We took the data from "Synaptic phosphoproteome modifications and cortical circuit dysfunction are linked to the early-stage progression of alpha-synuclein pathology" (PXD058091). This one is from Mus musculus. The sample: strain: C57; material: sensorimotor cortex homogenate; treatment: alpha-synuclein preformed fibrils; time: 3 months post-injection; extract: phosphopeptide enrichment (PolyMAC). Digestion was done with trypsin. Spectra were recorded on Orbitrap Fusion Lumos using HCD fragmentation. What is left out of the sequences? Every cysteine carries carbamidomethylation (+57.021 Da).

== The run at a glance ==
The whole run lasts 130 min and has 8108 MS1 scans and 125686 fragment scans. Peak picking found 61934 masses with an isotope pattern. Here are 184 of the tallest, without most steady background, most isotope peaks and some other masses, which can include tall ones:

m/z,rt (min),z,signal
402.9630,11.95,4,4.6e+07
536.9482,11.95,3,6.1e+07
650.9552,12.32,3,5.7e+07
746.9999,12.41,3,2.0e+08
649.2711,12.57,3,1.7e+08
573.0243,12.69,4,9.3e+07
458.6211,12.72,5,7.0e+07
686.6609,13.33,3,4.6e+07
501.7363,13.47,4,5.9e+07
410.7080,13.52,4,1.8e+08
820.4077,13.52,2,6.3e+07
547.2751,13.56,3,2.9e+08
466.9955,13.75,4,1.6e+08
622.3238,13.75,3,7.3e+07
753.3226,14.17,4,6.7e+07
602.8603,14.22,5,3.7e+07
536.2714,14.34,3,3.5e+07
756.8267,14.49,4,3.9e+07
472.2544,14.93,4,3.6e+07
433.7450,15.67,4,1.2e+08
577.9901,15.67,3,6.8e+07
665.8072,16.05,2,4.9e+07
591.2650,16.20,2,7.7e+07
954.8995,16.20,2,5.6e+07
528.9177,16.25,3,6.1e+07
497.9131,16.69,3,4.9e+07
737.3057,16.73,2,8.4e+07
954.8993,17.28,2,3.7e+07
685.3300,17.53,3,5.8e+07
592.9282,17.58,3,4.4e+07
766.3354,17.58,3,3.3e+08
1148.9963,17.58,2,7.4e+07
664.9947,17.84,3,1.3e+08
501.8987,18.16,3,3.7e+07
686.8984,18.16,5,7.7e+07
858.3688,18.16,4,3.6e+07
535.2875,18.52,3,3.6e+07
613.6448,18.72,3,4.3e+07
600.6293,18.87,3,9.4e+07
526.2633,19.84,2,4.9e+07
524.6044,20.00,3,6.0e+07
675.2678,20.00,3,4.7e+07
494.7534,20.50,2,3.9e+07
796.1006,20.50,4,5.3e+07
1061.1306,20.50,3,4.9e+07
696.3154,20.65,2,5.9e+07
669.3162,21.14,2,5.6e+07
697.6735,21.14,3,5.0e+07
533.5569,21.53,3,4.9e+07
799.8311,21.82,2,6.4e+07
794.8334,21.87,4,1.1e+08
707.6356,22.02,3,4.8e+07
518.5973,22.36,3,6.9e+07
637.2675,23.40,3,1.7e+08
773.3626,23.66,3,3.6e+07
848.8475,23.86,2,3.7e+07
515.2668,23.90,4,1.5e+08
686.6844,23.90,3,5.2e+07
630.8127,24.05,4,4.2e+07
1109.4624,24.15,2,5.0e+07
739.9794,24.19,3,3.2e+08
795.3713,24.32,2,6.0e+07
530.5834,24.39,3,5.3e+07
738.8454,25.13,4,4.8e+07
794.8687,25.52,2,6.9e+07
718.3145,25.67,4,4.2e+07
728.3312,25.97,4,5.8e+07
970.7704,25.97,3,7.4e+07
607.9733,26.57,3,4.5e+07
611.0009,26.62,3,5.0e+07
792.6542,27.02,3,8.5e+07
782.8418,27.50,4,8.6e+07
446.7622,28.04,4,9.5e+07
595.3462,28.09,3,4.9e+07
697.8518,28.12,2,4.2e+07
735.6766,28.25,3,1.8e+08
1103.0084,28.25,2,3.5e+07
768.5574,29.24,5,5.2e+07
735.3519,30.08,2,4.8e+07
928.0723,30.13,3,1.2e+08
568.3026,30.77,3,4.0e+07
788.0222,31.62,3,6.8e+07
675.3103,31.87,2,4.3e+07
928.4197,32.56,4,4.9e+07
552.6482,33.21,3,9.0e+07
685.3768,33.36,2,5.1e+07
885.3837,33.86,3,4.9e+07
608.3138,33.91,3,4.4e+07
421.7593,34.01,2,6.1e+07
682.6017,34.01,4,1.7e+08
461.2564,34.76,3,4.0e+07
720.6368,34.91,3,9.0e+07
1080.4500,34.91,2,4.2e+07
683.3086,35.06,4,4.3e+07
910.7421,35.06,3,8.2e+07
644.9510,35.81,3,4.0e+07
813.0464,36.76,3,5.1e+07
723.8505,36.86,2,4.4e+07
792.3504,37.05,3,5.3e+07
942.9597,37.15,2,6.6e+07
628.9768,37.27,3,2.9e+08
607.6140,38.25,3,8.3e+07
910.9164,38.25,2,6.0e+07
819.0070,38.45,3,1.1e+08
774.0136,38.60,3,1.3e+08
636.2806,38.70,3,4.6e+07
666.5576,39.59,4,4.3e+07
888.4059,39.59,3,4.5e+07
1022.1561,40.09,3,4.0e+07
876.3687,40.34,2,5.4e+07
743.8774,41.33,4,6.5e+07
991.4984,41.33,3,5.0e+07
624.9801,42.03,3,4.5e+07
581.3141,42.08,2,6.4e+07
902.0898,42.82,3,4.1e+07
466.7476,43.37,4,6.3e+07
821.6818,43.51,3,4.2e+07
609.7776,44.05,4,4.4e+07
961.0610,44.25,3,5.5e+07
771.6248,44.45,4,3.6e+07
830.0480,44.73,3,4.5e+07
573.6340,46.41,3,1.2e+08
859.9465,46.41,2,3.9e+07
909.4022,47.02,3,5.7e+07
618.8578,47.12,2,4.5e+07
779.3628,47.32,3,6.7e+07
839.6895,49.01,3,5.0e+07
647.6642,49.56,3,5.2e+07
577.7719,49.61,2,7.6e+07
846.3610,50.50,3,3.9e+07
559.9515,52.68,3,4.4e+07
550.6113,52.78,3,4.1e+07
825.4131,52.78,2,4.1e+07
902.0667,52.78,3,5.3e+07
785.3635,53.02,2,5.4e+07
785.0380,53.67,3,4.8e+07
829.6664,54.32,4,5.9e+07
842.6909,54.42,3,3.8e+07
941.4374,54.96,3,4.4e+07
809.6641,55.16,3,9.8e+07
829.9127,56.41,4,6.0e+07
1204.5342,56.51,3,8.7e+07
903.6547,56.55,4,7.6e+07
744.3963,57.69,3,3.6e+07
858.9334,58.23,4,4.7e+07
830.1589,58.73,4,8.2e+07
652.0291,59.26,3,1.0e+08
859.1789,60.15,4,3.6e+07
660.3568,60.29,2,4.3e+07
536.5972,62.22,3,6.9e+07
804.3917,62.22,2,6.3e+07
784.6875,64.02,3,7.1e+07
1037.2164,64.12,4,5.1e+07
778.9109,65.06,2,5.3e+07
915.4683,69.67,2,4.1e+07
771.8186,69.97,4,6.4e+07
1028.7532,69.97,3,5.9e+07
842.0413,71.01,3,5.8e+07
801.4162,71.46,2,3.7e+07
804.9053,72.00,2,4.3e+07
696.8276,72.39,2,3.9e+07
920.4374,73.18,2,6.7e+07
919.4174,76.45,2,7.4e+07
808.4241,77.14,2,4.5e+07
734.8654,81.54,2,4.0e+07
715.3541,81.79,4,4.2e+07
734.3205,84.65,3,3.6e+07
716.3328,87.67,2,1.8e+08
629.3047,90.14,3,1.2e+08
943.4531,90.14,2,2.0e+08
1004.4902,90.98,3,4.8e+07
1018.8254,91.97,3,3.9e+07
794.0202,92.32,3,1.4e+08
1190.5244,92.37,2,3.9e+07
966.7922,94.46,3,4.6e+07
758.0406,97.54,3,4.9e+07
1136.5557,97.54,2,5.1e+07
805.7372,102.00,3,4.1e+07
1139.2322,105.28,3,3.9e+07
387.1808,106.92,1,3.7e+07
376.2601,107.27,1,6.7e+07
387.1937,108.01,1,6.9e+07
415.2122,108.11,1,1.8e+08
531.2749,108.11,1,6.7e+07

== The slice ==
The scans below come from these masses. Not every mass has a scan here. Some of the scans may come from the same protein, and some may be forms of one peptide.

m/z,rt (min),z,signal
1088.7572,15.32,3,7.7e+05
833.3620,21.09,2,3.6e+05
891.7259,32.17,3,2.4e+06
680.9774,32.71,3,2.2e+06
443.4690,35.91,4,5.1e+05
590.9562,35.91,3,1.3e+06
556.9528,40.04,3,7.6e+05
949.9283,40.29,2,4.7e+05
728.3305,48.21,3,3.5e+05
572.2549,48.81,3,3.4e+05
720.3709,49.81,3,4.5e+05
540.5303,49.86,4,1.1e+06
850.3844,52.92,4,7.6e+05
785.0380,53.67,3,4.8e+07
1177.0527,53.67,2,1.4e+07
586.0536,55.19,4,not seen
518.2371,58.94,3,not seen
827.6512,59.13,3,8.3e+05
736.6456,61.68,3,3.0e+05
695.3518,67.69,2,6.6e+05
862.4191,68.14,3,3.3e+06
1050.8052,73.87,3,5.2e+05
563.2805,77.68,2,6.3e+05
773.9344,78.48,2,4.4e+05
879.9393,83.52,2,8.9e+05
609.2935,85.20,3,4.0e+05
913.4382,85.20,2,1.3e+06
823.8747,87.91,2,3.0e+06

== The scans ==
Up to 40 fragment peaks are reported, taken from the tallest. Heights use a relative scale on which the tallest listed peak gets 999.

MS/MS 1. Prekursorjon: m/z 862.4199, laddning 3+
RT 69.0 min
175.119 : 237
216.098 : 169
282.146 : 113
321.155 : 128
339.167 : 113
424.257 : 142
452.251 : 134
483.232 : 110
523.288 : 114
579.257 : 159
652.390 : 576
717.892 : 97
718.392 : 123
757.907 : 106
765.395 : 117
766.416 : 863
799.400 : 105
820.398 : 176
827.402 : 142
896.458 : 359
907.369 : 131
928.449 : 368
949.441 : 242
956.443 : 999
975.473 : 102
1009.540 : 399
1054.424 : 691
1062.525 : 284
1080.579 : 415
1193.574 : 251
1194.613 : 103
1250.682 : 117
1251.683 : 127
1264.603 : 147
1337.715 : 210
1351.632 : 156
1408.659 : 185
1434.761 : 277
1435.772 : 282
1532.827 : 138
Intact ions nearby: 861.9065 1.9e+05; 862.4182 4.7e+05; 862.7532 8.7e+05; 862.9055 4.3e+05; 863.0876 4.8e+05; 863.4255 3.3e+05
Shortlist: {"RQES(ph)GSSLEPPSGLALEDGAHVLR": "45%", "RQESGS(ph)SLEPPSGLALEDGAHVLR": "30%", "RQESGSS(ph)LEPPSGLALEDGAHVLR": "15%"}
The fragments leave the site open.
Protein: Trafficking protein particle complex subunit 10 (Trappc10, Q3TLI0)
Annotation (top candidate): y1+ at 175.119, internal PPS at 282.146, internal PPSG at 339.167, internal PPSGL at 452.251, b4-H3PO4+ at 483.232, internal PPSGLA at 523.288, y6+ at 652.390, y14++ at 717.892, y14++ isotope at 718.392, y15-NH3++ at 757.907, y15++ at 766.416, b8-H3PO4+ at 827.402, y8+ at 896.458, b8-H2O+ at 907.369, b9-H3PO4+ at 956.443, y9+ at 1009.540, b9+ at 1054.424, y10+ at 1080.579, y12+ at 1250.682, y12+ isotope at 1251.683, y13+ at 1337.715, y14+ at 1434.761, y14+ isotope at 1435.772

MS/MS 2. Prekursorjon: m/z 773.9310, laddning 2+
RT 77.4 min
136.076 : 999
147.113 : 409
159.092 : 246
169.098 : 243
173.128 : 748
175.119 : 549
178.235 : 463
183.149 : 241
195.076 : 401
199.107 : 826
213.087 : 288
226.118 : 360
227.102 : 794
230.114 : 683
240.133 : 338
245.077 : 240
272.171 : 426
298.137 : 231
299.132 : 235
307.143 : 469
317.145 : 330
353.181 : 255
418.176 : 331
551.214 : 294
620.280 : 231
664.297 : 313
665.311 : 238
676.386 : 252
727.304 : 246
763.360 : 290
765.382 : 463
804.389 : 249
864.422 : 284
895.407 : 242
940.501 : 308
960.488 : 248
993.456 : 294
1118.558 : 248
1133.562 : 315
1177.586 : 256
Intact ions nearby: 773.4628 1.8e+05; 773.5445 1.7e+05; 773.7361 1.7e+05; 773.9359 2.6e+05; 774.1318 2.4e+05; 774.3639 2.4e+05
Shortlist: unassigned

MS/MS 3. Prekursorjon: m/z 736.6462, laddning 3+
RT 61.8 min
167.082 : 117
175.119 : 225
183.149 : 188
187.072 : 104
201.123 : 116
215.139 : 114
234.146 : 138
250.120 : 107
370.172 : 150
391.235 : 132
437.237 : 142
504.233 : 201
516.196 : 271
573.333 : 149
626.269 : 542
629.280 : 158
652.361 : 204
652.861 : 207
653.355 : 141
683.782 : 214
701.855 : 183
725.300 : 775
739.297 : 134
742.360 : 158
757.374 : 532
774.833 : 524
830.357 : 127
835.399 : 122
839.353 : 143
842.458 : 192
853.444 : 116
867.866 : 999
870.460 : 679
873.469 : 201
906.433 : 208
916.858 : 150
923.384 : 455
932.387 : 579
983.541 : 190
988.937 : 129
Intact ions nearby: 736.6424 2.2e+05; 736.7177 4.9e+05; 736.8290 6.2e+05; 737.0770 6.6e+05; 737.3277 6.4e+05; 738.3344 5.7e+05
Shortlist: {"T(ph)QSAPNFTDMQANCVDISK isolated at M+1": "50%", "TQS(ph)APNFTDMQANCVDISK isolated at M+1": "5%", "another sequence or form": "45%"}
The fragments leave the site open.
Protein: Oxysterol-binding protein-related protein 6 (Osbpl6, Q8BXR9), if the peptide is right
Annotation (top candidate): y2+ at 234.146, b4-H3PO4+ at 370.172, y7+ at 835.399, y8+ at 906.433

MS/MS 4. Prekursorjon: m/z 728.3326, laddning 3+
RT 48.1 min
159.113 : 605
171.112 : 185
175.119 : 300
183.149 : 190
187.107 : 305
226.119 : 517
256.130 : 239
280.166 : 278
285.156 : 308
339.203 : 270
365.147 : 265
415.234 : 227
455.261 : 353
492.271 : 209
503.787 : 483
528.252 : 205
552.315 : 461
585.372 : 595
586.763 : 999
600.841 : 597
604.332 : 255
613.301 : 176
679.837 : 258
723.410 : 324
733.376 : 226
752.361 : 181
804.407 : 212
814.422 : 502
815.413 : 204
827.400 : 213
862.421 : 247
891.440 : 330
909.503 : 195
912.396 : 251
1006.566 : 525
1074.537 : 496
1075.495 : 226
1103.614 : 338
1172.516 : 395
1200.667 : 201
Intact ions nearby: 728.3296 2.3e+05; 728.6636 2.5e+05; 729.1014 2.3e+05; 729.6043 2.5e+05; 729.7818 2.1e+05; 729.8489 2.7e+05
Shortlist: {"SVSAPQISS(ph)PEESAEGADTIK": "55%", "SVSAPQIS(ph)SPEESAEGADTIK": "20%", "SVS(ph)APQISSPEESAEGADTIK": "15%", "another sequence or form": "10%"}
The fragments leave the site open.
Protein: Protein FAM135B (Fam135b, Q9DAI6)
Annotation (top candidate): a2+ at 159.113, b2+ at 187.107, b3-H2O+ at 256.130, y6+ at 604.332, y7+ at 733.376, y8+ at 804.407, y9+ at 891.440

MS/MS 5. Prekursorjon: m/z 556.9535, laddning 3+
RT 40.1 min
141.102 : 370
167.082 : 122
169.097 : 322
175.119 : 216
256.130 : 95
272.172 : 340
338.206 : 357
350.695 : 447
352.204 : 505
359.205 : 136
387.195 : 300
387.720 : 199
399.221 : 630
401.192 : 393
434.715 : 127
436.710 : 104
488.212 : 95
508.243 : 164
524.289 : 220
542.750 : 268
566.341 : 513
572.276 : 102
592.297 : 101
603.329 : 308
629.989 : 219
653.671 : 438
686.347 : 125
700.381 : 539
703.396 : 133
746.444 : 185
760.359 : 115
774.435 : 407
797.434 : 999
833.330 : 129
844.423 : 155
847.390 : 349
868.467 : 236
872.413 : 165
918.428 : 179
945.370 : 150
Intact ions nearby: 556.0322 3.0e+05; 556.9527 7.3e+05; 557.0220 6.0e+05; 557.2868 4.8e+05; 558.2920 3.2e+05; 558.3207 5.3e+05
Shortlist: {"RVQS(ph)LHAPPPSMIR": "90%"}
Protein: Rho GTPase-activating protein 32 (Arhgap32, Q811P8)
Annotation: internal AP-CO at 141.102, internal AP at 169.097, y1+ at 175.119, y6++ at 350.695, b6-H3PO4++ at 352.204, b7-H3PO4++ at 387.720, y7++ at 399.221, b6++ at 401.192, b7++ at 436.710, prec-H3PO4+++ at 524.289, b5-H3PO4+ at 566.341, y5+ at 603.329, y6+ at 700.381, b6-H3PO4+ at 703.396, b7-H3PO4+ at 774.435, y7+ at 797.434, a7+ at 844.423, y8+ at 868.467, b7+ at 872.413

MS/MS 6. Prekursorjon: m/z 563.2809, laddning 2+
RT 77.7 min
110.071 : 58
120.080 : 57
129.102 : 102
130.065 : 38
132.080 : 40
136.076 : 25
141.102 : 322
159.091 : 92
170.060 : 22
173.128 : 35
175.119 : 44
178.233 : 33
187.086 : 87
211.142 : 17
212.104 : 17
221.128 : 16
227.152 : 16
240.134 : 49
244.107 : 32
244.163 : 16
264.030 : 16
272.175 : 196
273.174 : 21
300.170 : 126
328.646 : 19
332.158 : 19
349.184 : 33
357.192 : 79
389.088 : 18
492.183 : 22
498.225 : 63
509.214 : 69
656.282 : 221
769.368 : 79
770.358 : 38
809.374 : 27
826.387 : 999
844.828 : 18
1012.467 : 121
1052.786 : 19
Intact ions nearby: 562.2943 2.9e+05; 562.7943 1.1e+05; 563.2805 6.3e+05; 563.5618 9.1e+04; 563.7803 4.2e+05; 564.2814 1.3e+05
Shortlist: {"LWGLFCSSR": "99%"}
Protein: Solute carrier family 12 member 5 (Slc12a5, Q91V14)
Annotation: immonium F at 120.080, immonium W at 159.091, y1+ at 175.119, internal WG at 244.107, a2+ at 272.175, b2+ at 300.170, y5++ at 328.646, y3-NH3+ at 332.158, y3+ at 349.184, b3+ at 357.192, y4-NH3+ at 492.183, y8-NH3++ at 498.225, y4+ at 509.214, y5+ at 656.282, y6+ at 769.368, y7+ at 826.387, y8+ at 1012.467

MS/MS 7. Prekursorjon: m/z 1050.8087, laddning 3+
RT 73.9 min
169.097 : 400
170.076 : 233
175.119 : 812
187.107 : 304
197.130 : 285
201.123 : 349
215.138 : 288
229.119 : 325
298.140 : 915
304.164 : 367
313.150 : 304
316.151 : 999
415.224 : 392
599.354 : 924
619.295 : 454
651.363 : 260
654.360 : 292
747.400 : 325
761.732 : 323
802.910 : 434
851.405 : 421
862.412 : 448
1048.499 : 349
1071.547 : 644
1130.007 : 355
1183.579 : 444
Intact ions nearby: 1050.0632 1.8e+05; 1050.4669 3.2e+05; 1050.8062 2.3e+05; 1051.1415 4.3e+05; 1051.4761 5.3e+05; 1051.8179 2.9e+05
Shortlist: {"VSEVIGTVS(ph)NTVAQNAS(ph)PTSWDKSVEER": "25%", "VSEVIGT(ph)VSNTVAQNAS(ph)PTSWDKSVEER": "15%", "VSEVIGTVSNTVAQNAS(ph)PTS(ph)WDKSVEER": "10%", "VSEVIGTVSNT(ph)VAQNAS(ph)PTSWDKSVEER": "10%", "another sequence or form": "40%"}
The fragments leave the site open.
Protein: Rho GTPase-activating protein 32 (Arhgap32, Q811P8), if the peptide is right
Annotation (top candidate): b2-H2O+ at 169.097, y1+ at 175.119, b2+ at 187.107, internal TV at 201.123, internal EV at 229.119, b3-H2O+ at 298.140, y2+ at 304.164, b3+ at 316.151, b4+ at 415.224, y5+ at 619.295, y6+ at 747.400, y7+ at 862.412, y8+ at 1048.499

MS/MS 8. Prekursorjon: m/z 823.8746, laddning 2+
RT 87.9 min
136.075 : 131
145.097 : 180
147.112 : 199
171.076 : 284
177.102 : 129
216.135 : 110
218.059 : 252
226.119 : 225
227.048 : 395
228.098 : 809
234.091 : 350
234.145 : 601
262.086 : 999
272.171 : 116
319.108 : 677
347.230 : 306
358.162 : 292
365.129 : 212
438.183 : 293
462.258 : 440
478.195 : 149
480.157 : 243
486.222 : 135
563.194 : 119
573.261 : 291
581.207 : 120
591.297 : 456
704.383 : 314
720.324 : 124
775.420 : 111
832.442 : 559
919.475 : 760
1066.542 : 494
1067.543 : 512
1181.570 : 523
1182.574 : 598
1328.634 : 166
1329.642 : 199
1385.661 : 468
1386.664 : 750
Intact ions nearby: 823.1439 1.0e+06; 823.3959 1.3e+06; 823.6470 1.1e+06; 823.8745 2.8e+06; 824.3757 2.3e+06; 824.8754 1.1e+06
Shortlist: {"TCGFDFSGALEDISK": "99%"}
Protein: Aspartate aminotransferase, mitochondrial (Got2, P05202)
Annotation: y1+ at 147.112, y2-H2O+ at 216.135, internal CG at 218.059, a2+ at 234.091, y2+ at 234.145, b2+ at 262.086, b3+ at 319.108, y3+ at 347.230, internal LED at 358.162, internal CGF at 365.129, y4+ at 462.258, internal CGFD at 480.157, b5-H2O+ at 563.194, b5+ at 581.207, y5+ at 591.297, y6+ at 704.383, y7+ at 775.420, y8+ at 832.442, y9+ at 919.475, y10+ at 1066.542, y10+ isotope at 1067.543, y11+ at 1181.570, y11+ isotope at 1182.574, y12+ at 1328.634, y12+ isotope at 1329.642, y13+ at 1385.661, y13+ isotope at 1386.664

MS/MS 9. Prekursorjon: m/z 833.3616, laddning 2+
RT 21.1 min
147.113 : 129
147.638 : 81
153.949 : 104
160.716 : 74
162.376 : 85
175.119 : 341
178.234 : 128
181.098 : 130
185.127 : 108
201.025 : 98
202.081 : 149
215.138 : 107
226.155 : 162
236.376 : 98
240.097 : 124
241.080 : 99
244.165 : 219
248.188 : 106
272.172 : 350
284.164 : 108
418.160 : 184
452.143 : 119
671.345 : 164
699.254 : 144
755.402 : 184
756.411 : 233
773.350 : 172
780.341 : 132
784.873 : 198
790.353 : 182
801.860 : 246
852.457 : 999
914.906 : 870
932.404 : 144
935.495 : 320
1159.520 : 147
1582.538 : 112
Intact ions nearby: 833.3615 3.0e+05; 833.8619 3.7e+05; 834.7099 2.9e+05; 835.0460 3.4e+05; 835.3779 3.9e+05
Shortlist: {"SNDTSQT(ph)PPGETVPR": "95%"}
Protein: Calpastatin (Cast, Q8CB83)
Annotation: y1+ at 175.119, b2+ at 202.081, y2+ at 272.172, b4+ at 418.160, y7+ at 755.402, y8+ at 852.457, y9-H3PO4+ at 935.495

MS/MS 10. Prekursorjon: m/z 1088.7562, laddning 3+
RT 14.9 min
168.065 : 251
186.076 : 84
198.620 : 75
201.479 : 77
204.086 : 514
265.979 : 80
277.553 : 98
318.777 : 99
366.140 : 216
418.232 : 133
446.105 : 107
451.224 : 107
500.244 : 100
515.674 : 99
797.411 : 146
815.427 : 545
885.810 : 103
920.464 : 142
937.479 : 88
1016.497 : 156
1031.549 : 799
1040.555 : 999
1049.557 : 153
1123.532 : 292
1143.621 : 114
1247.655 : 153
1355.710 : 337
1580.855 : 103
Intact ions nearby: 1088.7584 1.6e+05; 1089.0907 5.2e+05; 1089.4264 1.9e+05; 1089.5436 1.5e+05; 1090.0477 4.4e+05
Shortlist: no peptide assigned

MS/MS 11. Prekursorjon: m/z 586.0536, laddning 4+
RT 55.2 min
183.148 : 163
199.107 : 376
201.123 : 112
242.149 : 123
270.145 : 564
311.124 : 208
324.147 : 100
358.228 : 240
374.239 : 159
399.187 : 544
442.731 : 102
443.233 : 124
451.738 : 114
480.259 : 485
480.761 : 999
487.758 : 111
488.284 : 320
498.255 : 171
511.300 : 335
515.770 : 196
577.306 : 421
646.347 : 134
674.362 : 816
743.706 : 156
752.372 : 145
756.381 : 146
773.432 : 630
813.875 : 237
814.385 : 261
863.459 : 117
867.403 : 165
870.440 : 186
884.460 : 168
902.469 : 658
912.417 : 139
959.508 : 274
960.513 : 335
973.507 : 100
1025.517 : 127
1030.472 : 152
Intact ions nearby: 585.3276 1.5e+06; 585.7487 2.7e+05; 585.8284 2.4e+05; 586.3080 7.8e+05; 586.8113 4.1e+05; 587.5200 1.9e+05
Shortlist: {"LGLMRDDTLHETEDVKEAIR": "60%", "another sequence or form": "40%"}
Protein: Cytochrome b-c1 complex subunit 7 (Uqcrb, Q9D855), if the peptide is right
Annotation: y6++ at 358.228, y8++ at 480.259, y4+ at 488.284, b14++ at 813.875, y8+ at 959.508

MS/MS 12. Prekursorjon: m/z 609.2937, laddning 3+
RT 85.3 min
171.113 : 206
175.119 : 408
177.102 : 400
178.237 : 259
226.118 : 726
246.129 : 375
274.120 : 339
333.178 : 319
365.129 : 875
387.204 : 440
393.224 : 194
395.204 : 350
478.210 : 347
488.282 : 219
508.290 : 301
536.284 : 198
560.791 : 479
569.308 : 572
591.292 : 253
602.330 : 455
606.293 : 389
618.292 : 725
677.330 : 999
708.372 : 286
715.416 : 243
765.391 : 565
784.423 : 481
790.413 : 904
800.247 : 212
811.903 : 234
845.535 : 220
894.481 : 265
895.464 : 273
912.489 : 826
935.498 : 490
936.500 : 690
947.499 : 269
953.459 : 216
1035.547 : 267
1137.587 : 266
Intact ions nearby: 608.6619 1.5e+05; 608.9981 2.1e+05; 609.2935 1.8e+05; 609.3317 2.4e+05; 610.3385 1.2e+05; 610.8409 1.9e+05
Shortlist: {"GFCLIPQQS(ph)INEAIR": "99%"}
Protein: Glutamate receptor (Gria1, Q7TNB5)
Annotation: y1+ at 175.119, a2+ at 177.102, b3+ at 365.129, internal CLI at 387.204, b4+ at 478.210, y4+ at 488.282, y10-H3PO4++ at 569.308, b5+ at 591.292, y5+ at 602.330, y10++ at 618.292, y6+ at 715.416, y7-H3PO4+ at 784.423, y8-H3PO4+ at 912.489, y10-H3PO4+ at 1137.587

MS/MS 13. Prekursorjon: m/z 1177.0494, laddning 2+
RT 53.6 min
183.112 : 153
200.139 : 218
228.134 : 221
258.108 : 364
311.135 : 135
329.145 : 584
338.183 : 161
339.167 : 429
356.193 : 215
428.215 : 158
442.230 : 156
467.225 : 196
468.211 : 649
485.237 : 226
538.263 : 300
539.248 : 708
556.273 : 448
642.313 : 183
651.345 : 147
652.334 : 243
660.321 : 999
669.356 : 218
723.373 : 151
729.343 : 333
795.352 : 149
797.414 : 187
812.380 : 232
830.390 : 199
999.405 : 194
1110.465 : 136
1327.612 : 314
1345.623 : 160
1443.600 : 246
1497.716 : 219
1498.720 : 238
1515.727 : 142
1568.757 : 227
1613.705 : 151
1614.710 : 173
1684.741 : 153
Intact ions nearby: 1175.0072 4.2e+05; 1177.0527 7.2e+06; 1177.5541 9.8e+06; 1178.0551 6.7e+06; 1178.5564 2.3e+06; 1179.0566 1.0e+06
Shortlist: {"QVQEAIAGISSAAQATS(ph)PTDEAK": "98%"}
Protein: Catenin alpha-2 (Ctnna2, Q61301)
Annotation: a2+ at 200.139, b2+ at 228.134, internal QE at 258.108, internal QEA-H2O at 311.135, internal QEA at 329.145, b3-H2O+ at 338.183, b3-NH3+ at 339.167, b3+ at 356.193, internal VQEA at 428.215, internal QEAI at 442.230, b4-H2O+ at 467.225, b4-NH3+ at 468.211, b4+ at 485.237, b5-H2O+ at 538.263, b5-NH3+ at 539.248, b5+ at 556.273, y6-H2O+ at 642.313, b6-H2O+ at 651.345, b6-NH3+ at 652.334, y6+ at 660.321, b6+ at 669.356, b7-NH3+ at 723.373, y7-H3PO4+ at 729.343, b8+ at 797.414, y8-H3PO4+ at 830.390, y9+ at 999.405, y14-H3PO4+ at 1345.623, y14+ at 1443.600, y16-H3PO4+ at 1515.727, y16+ at 1613.705, y16+ isotope at 1614.710, y17+ at 1684.741

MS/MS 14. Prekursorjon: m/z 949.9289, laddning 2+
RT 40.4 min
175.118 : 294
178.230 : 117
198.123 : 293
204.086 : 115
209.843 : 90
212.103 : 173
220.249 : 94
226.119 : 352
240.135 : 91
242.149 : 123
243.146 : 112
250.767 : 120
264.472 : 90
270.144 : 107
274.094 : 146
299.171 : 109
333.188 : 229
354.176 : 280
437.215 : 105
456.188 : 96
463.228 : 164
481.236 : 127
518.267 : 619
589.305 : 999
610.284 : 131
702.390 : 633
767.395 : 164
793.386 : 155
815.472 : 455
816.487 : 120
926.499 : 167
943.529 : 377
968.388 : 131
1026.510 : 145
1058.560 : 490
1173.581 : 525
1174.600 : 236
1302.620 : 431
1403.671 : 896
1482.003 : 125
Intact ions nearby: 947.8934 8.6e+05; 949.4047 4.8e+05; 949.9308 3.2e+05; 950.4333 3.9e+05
Shortlist: {"TS(ph)VQTEDDQLIAGQSAR": "80%", "T(ph)SVQTEDDQLIAGQSAR": "15%"}
The fragments leave the site open.
Protein: Catenin alpha-2 (Ctnna2, Q61301) (or a close relative)
Annotation (top candidate): y1+ at 175.118, internal QL at 242.149, b3-H3PO4+ at 270.144, y3+ at 333.188, y5+ at 518.267, y6+ at 589.305, y7+ at 702.390, y8+ at 815.472, y9-NH3+ at 926.499, y9+ at 943.529, y10+ at 1058.560, y11+ at 1173.581, y12+ at 1302.620, y13+ at 1403.671

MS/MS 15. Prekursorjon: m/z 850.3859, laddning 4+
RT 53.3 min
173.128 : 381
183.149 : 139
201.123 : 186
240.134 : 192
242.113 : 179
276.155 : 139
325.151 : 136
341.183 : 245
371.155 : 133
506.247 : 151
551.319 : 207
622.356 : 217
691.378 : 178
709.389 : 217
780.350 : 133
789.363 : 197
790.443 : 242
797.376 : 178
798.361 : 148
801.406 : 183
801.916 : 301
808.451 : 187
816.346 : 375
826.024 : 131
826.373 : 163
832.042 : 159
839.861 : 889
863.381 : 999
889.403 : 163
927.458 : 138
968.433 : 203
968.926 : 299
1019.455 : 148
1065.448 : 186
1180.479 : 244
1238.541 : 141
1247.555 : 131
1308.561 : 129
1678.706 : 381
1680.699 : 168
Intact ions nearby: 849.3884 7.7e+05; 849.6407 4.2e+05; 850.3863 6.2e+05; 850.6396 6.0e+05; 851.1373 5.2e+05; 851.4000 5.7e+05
Shortlist: {"TVGT(ph)PIASVPGSTNTGTVPGSEKDSDPMETEEK": "85%", "T(ph)VGTPIASVPGSTNTGTVPGSEKDSDPMETEEK": "10%"}
The fragments leave the site open.
Protein: 26S proteasome non-ATPase regulatory subunit 1 (Psmd1, Q3TXS7)
Annotation (top candidate): a2+ at 173.128, b2+ at 201.123, b3-H2O+ at 240.134, internal PGS at 242.113, y2+ at 276.155, b4-H3PO4+ at 341.183, internal PGSE at 371.155, y4+ at 506.247, b6-H3PO4+ at 551.319, b7-H3PO4+ at 622.356, b8-H3PO4+ at 709.389, y22+++ at 780.350, b8-H2O+ at 789.363, b9-H3PO4+ at 808.451, y15++ at 839.861, y7+ at 863.381, y16++ at 889.403, y18++ at 968.433, y18++ isotope at 968.926, y9+ at 1065.448, y10+ at 1180.479, y24-NH3++ at 1238.541, y11+ at 1308.561, y15+ at 1678.706

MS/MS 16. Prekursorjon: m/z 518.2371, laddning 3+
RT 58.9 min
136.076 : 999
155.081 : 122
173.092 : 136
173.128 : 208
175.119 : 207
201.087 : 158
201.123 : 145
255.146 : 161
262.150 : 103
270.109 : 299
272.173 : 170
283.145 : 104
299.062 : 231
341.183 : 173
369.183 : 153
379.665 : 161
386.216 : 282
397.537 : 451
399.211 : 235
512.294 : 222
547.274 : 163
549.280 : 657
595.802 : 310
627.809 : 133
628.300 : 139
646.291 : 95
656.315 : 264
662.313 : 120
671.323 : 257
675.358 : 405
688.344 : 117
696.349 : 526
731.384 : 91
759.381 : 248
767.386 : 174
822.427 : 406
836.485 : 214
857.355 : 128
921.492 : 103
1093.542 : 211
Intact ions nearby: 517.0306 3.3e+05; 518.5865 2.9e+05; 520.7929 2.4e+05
Shortlist: {"LSS(ph)RDFAFYNPR": "98%"}
Protein: Rho GTPase-activating protein 32 (Arhgap32, Q811P8)
Annotation: immonium Y at 136.076, a2+ at 173.128, y1+ at 175.119, b2+ at 201.123, y2-NH3+ at 255.146, y2+ at 272.173, y3+ at 386.216, y4+ at 549.280, y10-H3PO4++ at 627.809, y11-H3PO4++ at 671.323, b6-H3PO4+ at 688.344, y5+ at 696.349, b7-H3PO4+ at 759.381, y6+ at 767.386, b7+ at 857.355

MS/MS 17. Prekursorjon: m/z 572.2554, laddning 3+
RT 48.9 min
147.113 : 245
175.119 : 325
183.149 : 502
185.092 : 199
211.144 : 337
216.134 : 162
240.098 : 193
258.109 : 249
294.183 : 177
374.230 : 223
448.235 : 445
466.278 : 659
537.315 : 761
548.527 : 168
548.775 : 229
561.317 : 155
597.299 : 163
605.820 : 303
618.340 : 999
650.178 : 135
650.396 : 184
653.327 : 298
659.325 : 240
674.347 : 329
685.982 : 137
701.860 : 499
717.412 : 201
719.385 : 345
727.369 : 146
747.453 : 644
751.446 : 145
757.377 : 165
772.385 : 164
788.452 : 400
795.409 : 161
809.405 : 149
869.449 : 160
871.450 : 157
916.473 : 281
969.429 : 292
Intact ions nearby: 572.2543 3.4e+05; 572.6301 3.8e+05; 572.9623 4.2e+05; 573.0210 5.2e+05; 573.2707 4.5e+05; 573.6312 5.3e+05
Shortlist: {"SPSDNSLNT(ph)TGIICR": "40%", "SPS(ph)DNSLNTTGIICR": "25%", "SPSDNS(ph)LNTTGIICR": "25%", "S(ph)PSDNSLNTTGIICR": "5%"}
The fragments leave the site open.
Protein: Trafficking protein particle complex subunit 10 (Trappc10, Q3TLI0)
Annotation (top candidate): y1+ at 175.119, b2+ at 185.092, y3+ at 448.235, y4+ at 561.317, y5+ at 618.340, y6+ at 719.385, y8-H3PO4+ at 916.473

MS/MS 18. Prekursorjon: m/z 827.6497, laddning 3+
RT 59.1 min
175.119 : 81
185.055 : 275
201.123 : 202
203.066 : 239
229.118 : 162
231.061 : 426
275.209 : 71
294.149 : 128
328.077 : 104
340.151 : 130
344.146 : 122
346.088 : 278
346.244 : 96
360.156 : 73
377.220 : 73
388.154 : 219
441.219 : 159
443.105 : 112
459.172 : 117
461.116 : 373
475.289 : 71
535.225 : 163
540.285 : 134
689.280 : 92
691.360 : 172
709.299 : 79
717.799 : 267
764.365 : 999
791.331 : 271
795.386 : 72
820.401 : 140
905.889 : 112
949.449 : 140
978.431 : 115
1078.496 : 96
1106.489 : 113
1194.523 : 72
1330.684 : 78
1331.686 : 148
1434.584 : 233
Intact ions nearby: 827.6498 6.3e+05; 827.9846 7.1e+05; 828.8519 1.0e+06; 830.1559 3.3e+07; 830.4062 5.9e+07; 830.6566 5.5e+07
Shortlist: {"DDDDIDLFGS(ph)DDEEESEEAKK": "99%"}
Protein: Elongation factor 1-beta (Eef1b, O70251)
Annotation: internal DI-CO at 201.123, a2+ at 203.066, internal DI at 229.118, b2+ at 231.061, y2+ at 275.209, b3-H2O+ at 328.077, internal DDI at 344.146, b3+ at 346.088, y3+ at 346.244, b4-H2O+ at 443.105, internal DDDI at 459.172, b4+ at 461.116, y4+ at 475.289, y12-H3PO4++ at 689.280, y6+ at 691.360, y13-H3PO4++ at 717.799, y14-H3PO4++ at 791.331, y7+ at 820.401, y8+ at 949.449, y9+ at 1078.496, y13-H3PO4+ at 1434.584

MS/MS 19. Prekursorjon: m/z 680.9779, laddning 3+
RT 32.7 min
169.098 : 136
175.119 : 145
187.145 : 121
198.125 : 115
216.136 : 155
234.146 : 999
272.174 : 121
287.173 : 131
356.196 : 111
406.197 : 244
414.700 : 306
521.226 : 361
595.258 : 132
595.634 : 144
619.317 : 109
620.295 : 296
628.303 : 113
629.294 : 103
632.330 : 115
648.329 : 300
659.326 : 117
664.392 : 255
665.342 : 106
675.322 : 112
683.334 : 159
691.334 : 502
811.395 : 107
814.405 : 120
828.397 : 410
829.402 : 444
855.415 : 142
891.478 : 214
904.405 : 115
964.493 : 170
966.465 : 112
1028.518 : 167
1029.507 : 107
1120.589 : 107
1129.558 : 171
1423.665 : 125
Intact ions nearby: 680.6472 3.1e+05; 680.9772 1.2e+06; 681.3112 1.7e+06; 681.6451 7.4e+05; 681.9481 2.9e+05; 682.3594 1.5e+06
Shortlist: {"SAKS(ph)EESLTSLHAVDGDSK": "70%", "S(ph)AKSEESLTSLHAVDGDSK": "25%"}
The fragments leave the site open.
Protein: Rho GTPase-activating protein 32 (Arhgap32, Q811P8)
Annotation (top candidate): y2-H2O+ at 216.136, y2+ at 234.146, b3+ at 287.173, b4-H3PO4+ at 356.196, y4+ at 406.197, y8++ at 414.700, y5+ at 521.226, y6+ at 620.295, prec-H3PO4+++ at 648.329, y13++ at 665.342, y7+ at 691.334, b8-H3PO4+ at 814.405, y8+ at 828.397, b17-H3PO4++ at 855.415, b17++ at 904.405, y10+ at 1028.518, y11+ at 1129.558

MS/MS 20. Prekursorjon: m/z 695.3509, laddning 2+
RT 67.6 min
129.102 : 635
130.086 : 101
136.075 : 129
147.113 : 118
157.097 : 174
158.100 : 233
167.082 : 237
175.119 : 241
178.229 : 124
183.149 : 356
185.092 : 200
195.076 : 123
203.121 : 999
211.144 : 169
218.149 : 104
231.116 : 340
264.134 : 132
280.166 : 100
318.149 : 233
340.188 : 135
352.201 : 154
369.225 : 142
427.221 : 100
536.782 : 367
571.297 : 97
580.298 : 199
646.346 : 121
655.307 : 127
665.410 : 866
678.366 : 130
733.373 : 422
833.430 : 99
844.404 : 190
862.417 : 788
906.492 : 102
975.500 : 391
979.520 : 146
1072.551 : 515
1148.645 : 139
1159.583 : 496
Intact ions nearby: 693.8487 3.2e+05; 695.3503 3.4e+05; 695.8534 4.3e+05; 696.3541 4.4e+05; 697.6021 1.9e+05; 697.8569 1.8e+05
Shortlist: {"MVSPIESAEDLAK": "99%"}
Protein: Glutamate receptor (Gria1, Q7TNB5) (or a close relative)
Annotation: y1-H2O+ at 129.102, y1-NH3+ at 130.086, y1+ at 147.113, internal SP-CO at 157.097, internal SP-H2O at 167.082, internal PI-CO at 183.149, internal SP at 185.092, a2+ at 203.121, internal PI at 211.144, y2+ at 218.149, b2+ at 231.116, b3+ at 318.149, internal PIE at 340.188, internal SPIE at 427.221, y10++ at 536.782, y11-H2O++ at 571.297, y11++ at 580.298, y6+ at 646.346, y7+ at 733.373, y8-H2O+ at 844.404, y8+ at 862.417, y9+ at 975.500, y10+ at 1072.551, y11+ at 1159.583

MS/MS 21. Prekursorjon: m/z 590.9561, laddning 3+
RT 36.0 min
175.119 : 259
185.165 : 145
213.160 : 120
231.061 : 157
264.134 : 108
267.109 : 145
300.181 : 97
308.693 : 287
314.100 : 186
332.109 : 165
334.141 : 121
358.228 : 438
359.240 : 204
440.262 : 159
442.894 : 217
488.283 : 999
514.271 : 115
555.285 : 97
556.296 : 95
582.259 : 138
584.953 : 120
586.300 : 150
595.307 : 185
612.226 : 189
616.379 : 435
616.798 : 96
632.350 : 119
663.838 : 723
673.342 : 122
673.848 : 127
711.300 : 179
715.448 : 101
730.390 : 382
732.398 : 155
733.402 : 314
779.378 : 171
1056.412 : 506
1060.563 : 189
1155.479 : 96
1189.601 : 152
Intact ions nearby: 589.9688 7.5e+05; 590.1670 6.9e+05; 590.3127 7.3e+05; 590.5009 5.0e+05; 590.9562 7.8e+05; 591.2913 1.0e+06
Shortlist: {"DDTLHETEDVKEAIR": "99%"}
Protein: Cytochrome b-c1 complex subunit 7 (Uqcrb, Q9D855)
Annotation: y1+ at 175.119, b2+ at 231.061, internal HE at 267.109, y5-NH3++ at 300.181, y5++ at 308.693, b3-H2O+ at 314.100, b3+ at 332.109, y6++ at 358.228, y3+ at 359.240, y4+ at 488.283, y13+++ at 514.271, prec-H2O+++ at 584.953, y10-H2O++ at 586.300, y10++ at 595.307, y5+ at 616.379, y11++ at 663.838, b6+ at 711.300, y6+ at 715.448, b9+ at 1056.412, y9+ at 1060.563, b10+ at 1155.479, y10+ at 1189.601

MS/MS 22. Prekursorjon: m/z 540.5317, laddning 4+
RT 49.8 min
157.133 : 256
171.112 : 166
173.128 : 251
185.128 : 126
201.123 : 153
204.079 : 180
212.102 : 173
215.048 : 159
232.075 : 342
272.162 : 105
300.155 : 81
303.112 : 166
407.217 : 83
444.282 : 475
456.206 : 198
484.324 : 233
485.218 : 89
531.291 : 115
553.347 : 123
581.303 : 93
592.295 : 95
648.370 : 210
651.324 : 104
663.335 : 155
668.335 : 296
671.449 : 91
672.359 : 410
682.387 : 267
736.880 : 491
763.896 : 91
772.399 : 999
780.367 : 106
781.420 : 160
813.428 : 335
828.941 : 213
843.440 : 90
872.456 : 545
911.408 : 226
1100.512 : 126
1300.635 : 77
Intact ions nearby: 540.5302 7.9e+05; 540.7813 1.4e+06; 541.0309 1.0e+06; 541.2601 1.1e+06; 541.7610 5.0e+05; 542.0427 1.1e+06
Shortlist: {"ACALSIAESCRPGDKVPSIK": "90%"}
Protein: Succinate dehydrogenase [ubiquinone] flavoprotein subunit, mitochondrial (Sdha, Q8K2B3)
Annotation: internal AL-CO at 157.133, internal LS-CO at 173.128, internal AL at 185.128, internal LS at 201.123, a2+ at 204.079, b2+ at 232.075, internal ALS at 272.162, b3+ at 303.112, y4+ at 444.282, b5-H2O+ at 485.218, y6+ at 671.449, y12++ at 672.359, y13++ at 736.880, y14++ at 772.399, y15++ at 828.941, y16++ at 872.456

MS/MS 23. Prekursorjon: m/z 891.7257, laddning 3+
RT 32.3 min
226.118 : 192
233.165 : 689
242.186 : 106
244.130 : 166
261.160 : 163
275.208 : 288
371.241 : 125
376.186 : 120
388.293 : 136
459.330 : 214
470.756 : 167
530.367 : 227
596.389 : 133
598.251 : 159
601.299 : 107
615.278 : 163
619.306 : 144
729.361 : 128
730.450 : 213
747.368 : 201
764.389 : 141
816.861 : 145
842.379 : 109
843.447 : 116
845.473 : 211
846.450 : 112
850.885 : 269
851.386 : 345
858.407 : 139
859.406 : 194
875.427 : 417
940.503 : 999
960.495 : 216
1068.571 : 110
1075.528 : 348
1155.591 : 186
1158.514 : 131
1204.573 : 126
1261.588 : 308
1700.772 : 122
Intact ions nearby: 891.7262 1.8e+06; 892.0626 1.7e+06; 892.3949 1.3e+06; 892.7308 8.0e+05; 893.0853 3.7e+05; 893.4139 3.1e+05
Shortlist: {"FIDKDQQPSGS(ph)EGEDDDAEAALKK": "50%", "FIDKDQQPS(ph)GSEGEDDDAEAALKK": "45%"}
The fragments leave the site open.
Protein: THUMP domain-containing protein 1 (Thumpd1, Q99J36)
Annotation (top candidate): internal QP at 226.118, a2+ at 233.165, internal LK at 242.186, b4-NH3++ at 244.130, b2+ at 261.160, y2+ at 275.208, b3+ at 376.186, y3+ at 388.293, y4+ at 459.330, y5+ at 530.367, b5-H2O+ at 601.299, b5+ at 619.306, b6-H2O+ at 729.361, y7+ at 730.450, b6+ at 747.368, y8+ at 845.473, y17-H3PO4++ at 850.885, y17-H3PO4++ isotope at 851.386, b7-NH3+ at 858.407, b7+ at 875.427, y9+ at 960.495, y10+ at 1075.528, y11+ at 1204.573, y12+ at 1261.588, y17-H3PO4+ at 1700.772

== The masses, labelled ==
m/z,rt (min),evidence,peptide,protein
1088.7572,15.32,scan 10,unknown,-
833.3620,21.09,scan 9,SNDTSQT(ph)PPGETVPR,Cast
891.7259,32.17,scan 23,FIDKDQQPSGS(ph)EGEDDDAEAALKK (site uncertain),Thumpd1
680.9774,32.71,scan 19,SAKS(ph)EESLTSLHAVDGDSK (site uncertain),Arhgap32
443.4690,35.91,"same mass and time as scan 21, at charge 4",DDTLHETEDVKEAIR,Uqcrb
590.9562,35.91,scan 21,DDTLHETEDVKEAIR,Uqcrb
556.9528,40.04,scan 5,RVQS(ph)LHAPPPSMIR,Arhgap32
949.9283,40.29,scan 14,TS(ph)VQTEDDQLIAGQSAR (site uncertain),Ctnna2 (or a close relative)
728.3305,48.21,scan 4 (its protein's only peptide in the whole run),SVSAPQISS(ph)PEESAEGADTIK (site uncertain),Fam135b (rests on one peptide)
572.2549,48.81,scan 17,SPSDNSLNT(ph)TGIICR (site uncertain),Trappc10
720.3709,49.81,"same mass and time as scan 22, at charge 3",ACALSIAESCRPGDKVPSIK,Sdha
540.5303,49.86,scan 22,ACALSIAESCRPGDKVPSIK,Sdha
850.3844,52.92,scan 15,TVGT(ph)PIASVPGSTNTGTVPGSEKDSDPMETEEK (site uncertain),Psmd1
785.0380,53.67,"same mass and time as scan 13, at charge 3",QVQEAIAGISSAAQATS(ph)PTDEAK,Ctnna2
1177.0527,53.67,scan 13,QVQEAIAGISSAAQATS(ph)PTDEAK,Ctnna2
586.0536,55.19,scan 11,LGLMRDDTLHETEDVKEAIR (uncertain),"Uqcrb, if the peptide is right"
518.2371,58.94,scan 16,LSS(ph)RDFAFYNPR,Arhgap32
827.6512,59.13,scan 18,DDDDIDLFGS(ph)DDEEESEEAKK,Eef1b
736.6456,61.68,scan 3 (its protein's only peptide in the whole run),T(ph)QSAPNFTDMQANCVDISK isolated at M+1 (only a guess),"Osbpl6, if the peptide is right (rests on one peptide)"
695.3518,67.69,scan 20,MVSPIESAEDLAK,Gria1 (or a close relative)
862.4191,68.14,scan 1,RQES(ph)GSSLEPPSGLALEDGAHVLR (site uncertain),Trappc10
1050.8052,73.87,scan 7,VSEVIGTVS(ph)NTVAQNAS(ph)PTSWDKSVEER (only a guess),"Arhgap32, if the peptide is right"
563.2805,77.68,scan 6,LWGLFCSSR,Slc12a5
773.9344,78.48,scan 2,unknown,-
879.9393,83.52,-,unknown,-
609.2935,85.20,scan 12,GFCLIPQQS(ph)INEAIR,Gria1
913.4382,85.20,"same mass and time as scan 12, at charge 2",GFCLIPQQS(ph)INEAIR,Gria1
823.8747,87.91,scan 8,TCGFDFSGALEDISK,Got2

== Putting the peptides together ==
- Scans 1 and 17: 2 peptides of Trafficking protein particle complex subunit 10 (Trappc10, Q3TLI0). These scans cover residues 682-696 and 704-727 of its 1258 residues.
- Scans 5, 16 and 19: 3 peptides of Rho GTPase-activating protein 32 (Arhgap32, Q811P8). These scans cover residues 703-721, 1585-1598 and 1687-1698 of its 2089 residues. Scan 7 may belong here too.
- Scans 12 and 20: 2 peptides of Glutamate receptor (Gria1, Q7TNB5). These scans cover residues 643-655 and 841-855 of its 907 residues. 1 of the peptides could also come from a close relative.
- Scans 13 and 14: 2 peptides of Catenin alpha-2 (Ctnna2, Q61301). These scans cover residues 246-268 and 653-669 of its 953 residues. 1 of the peptides could also come from a close relative.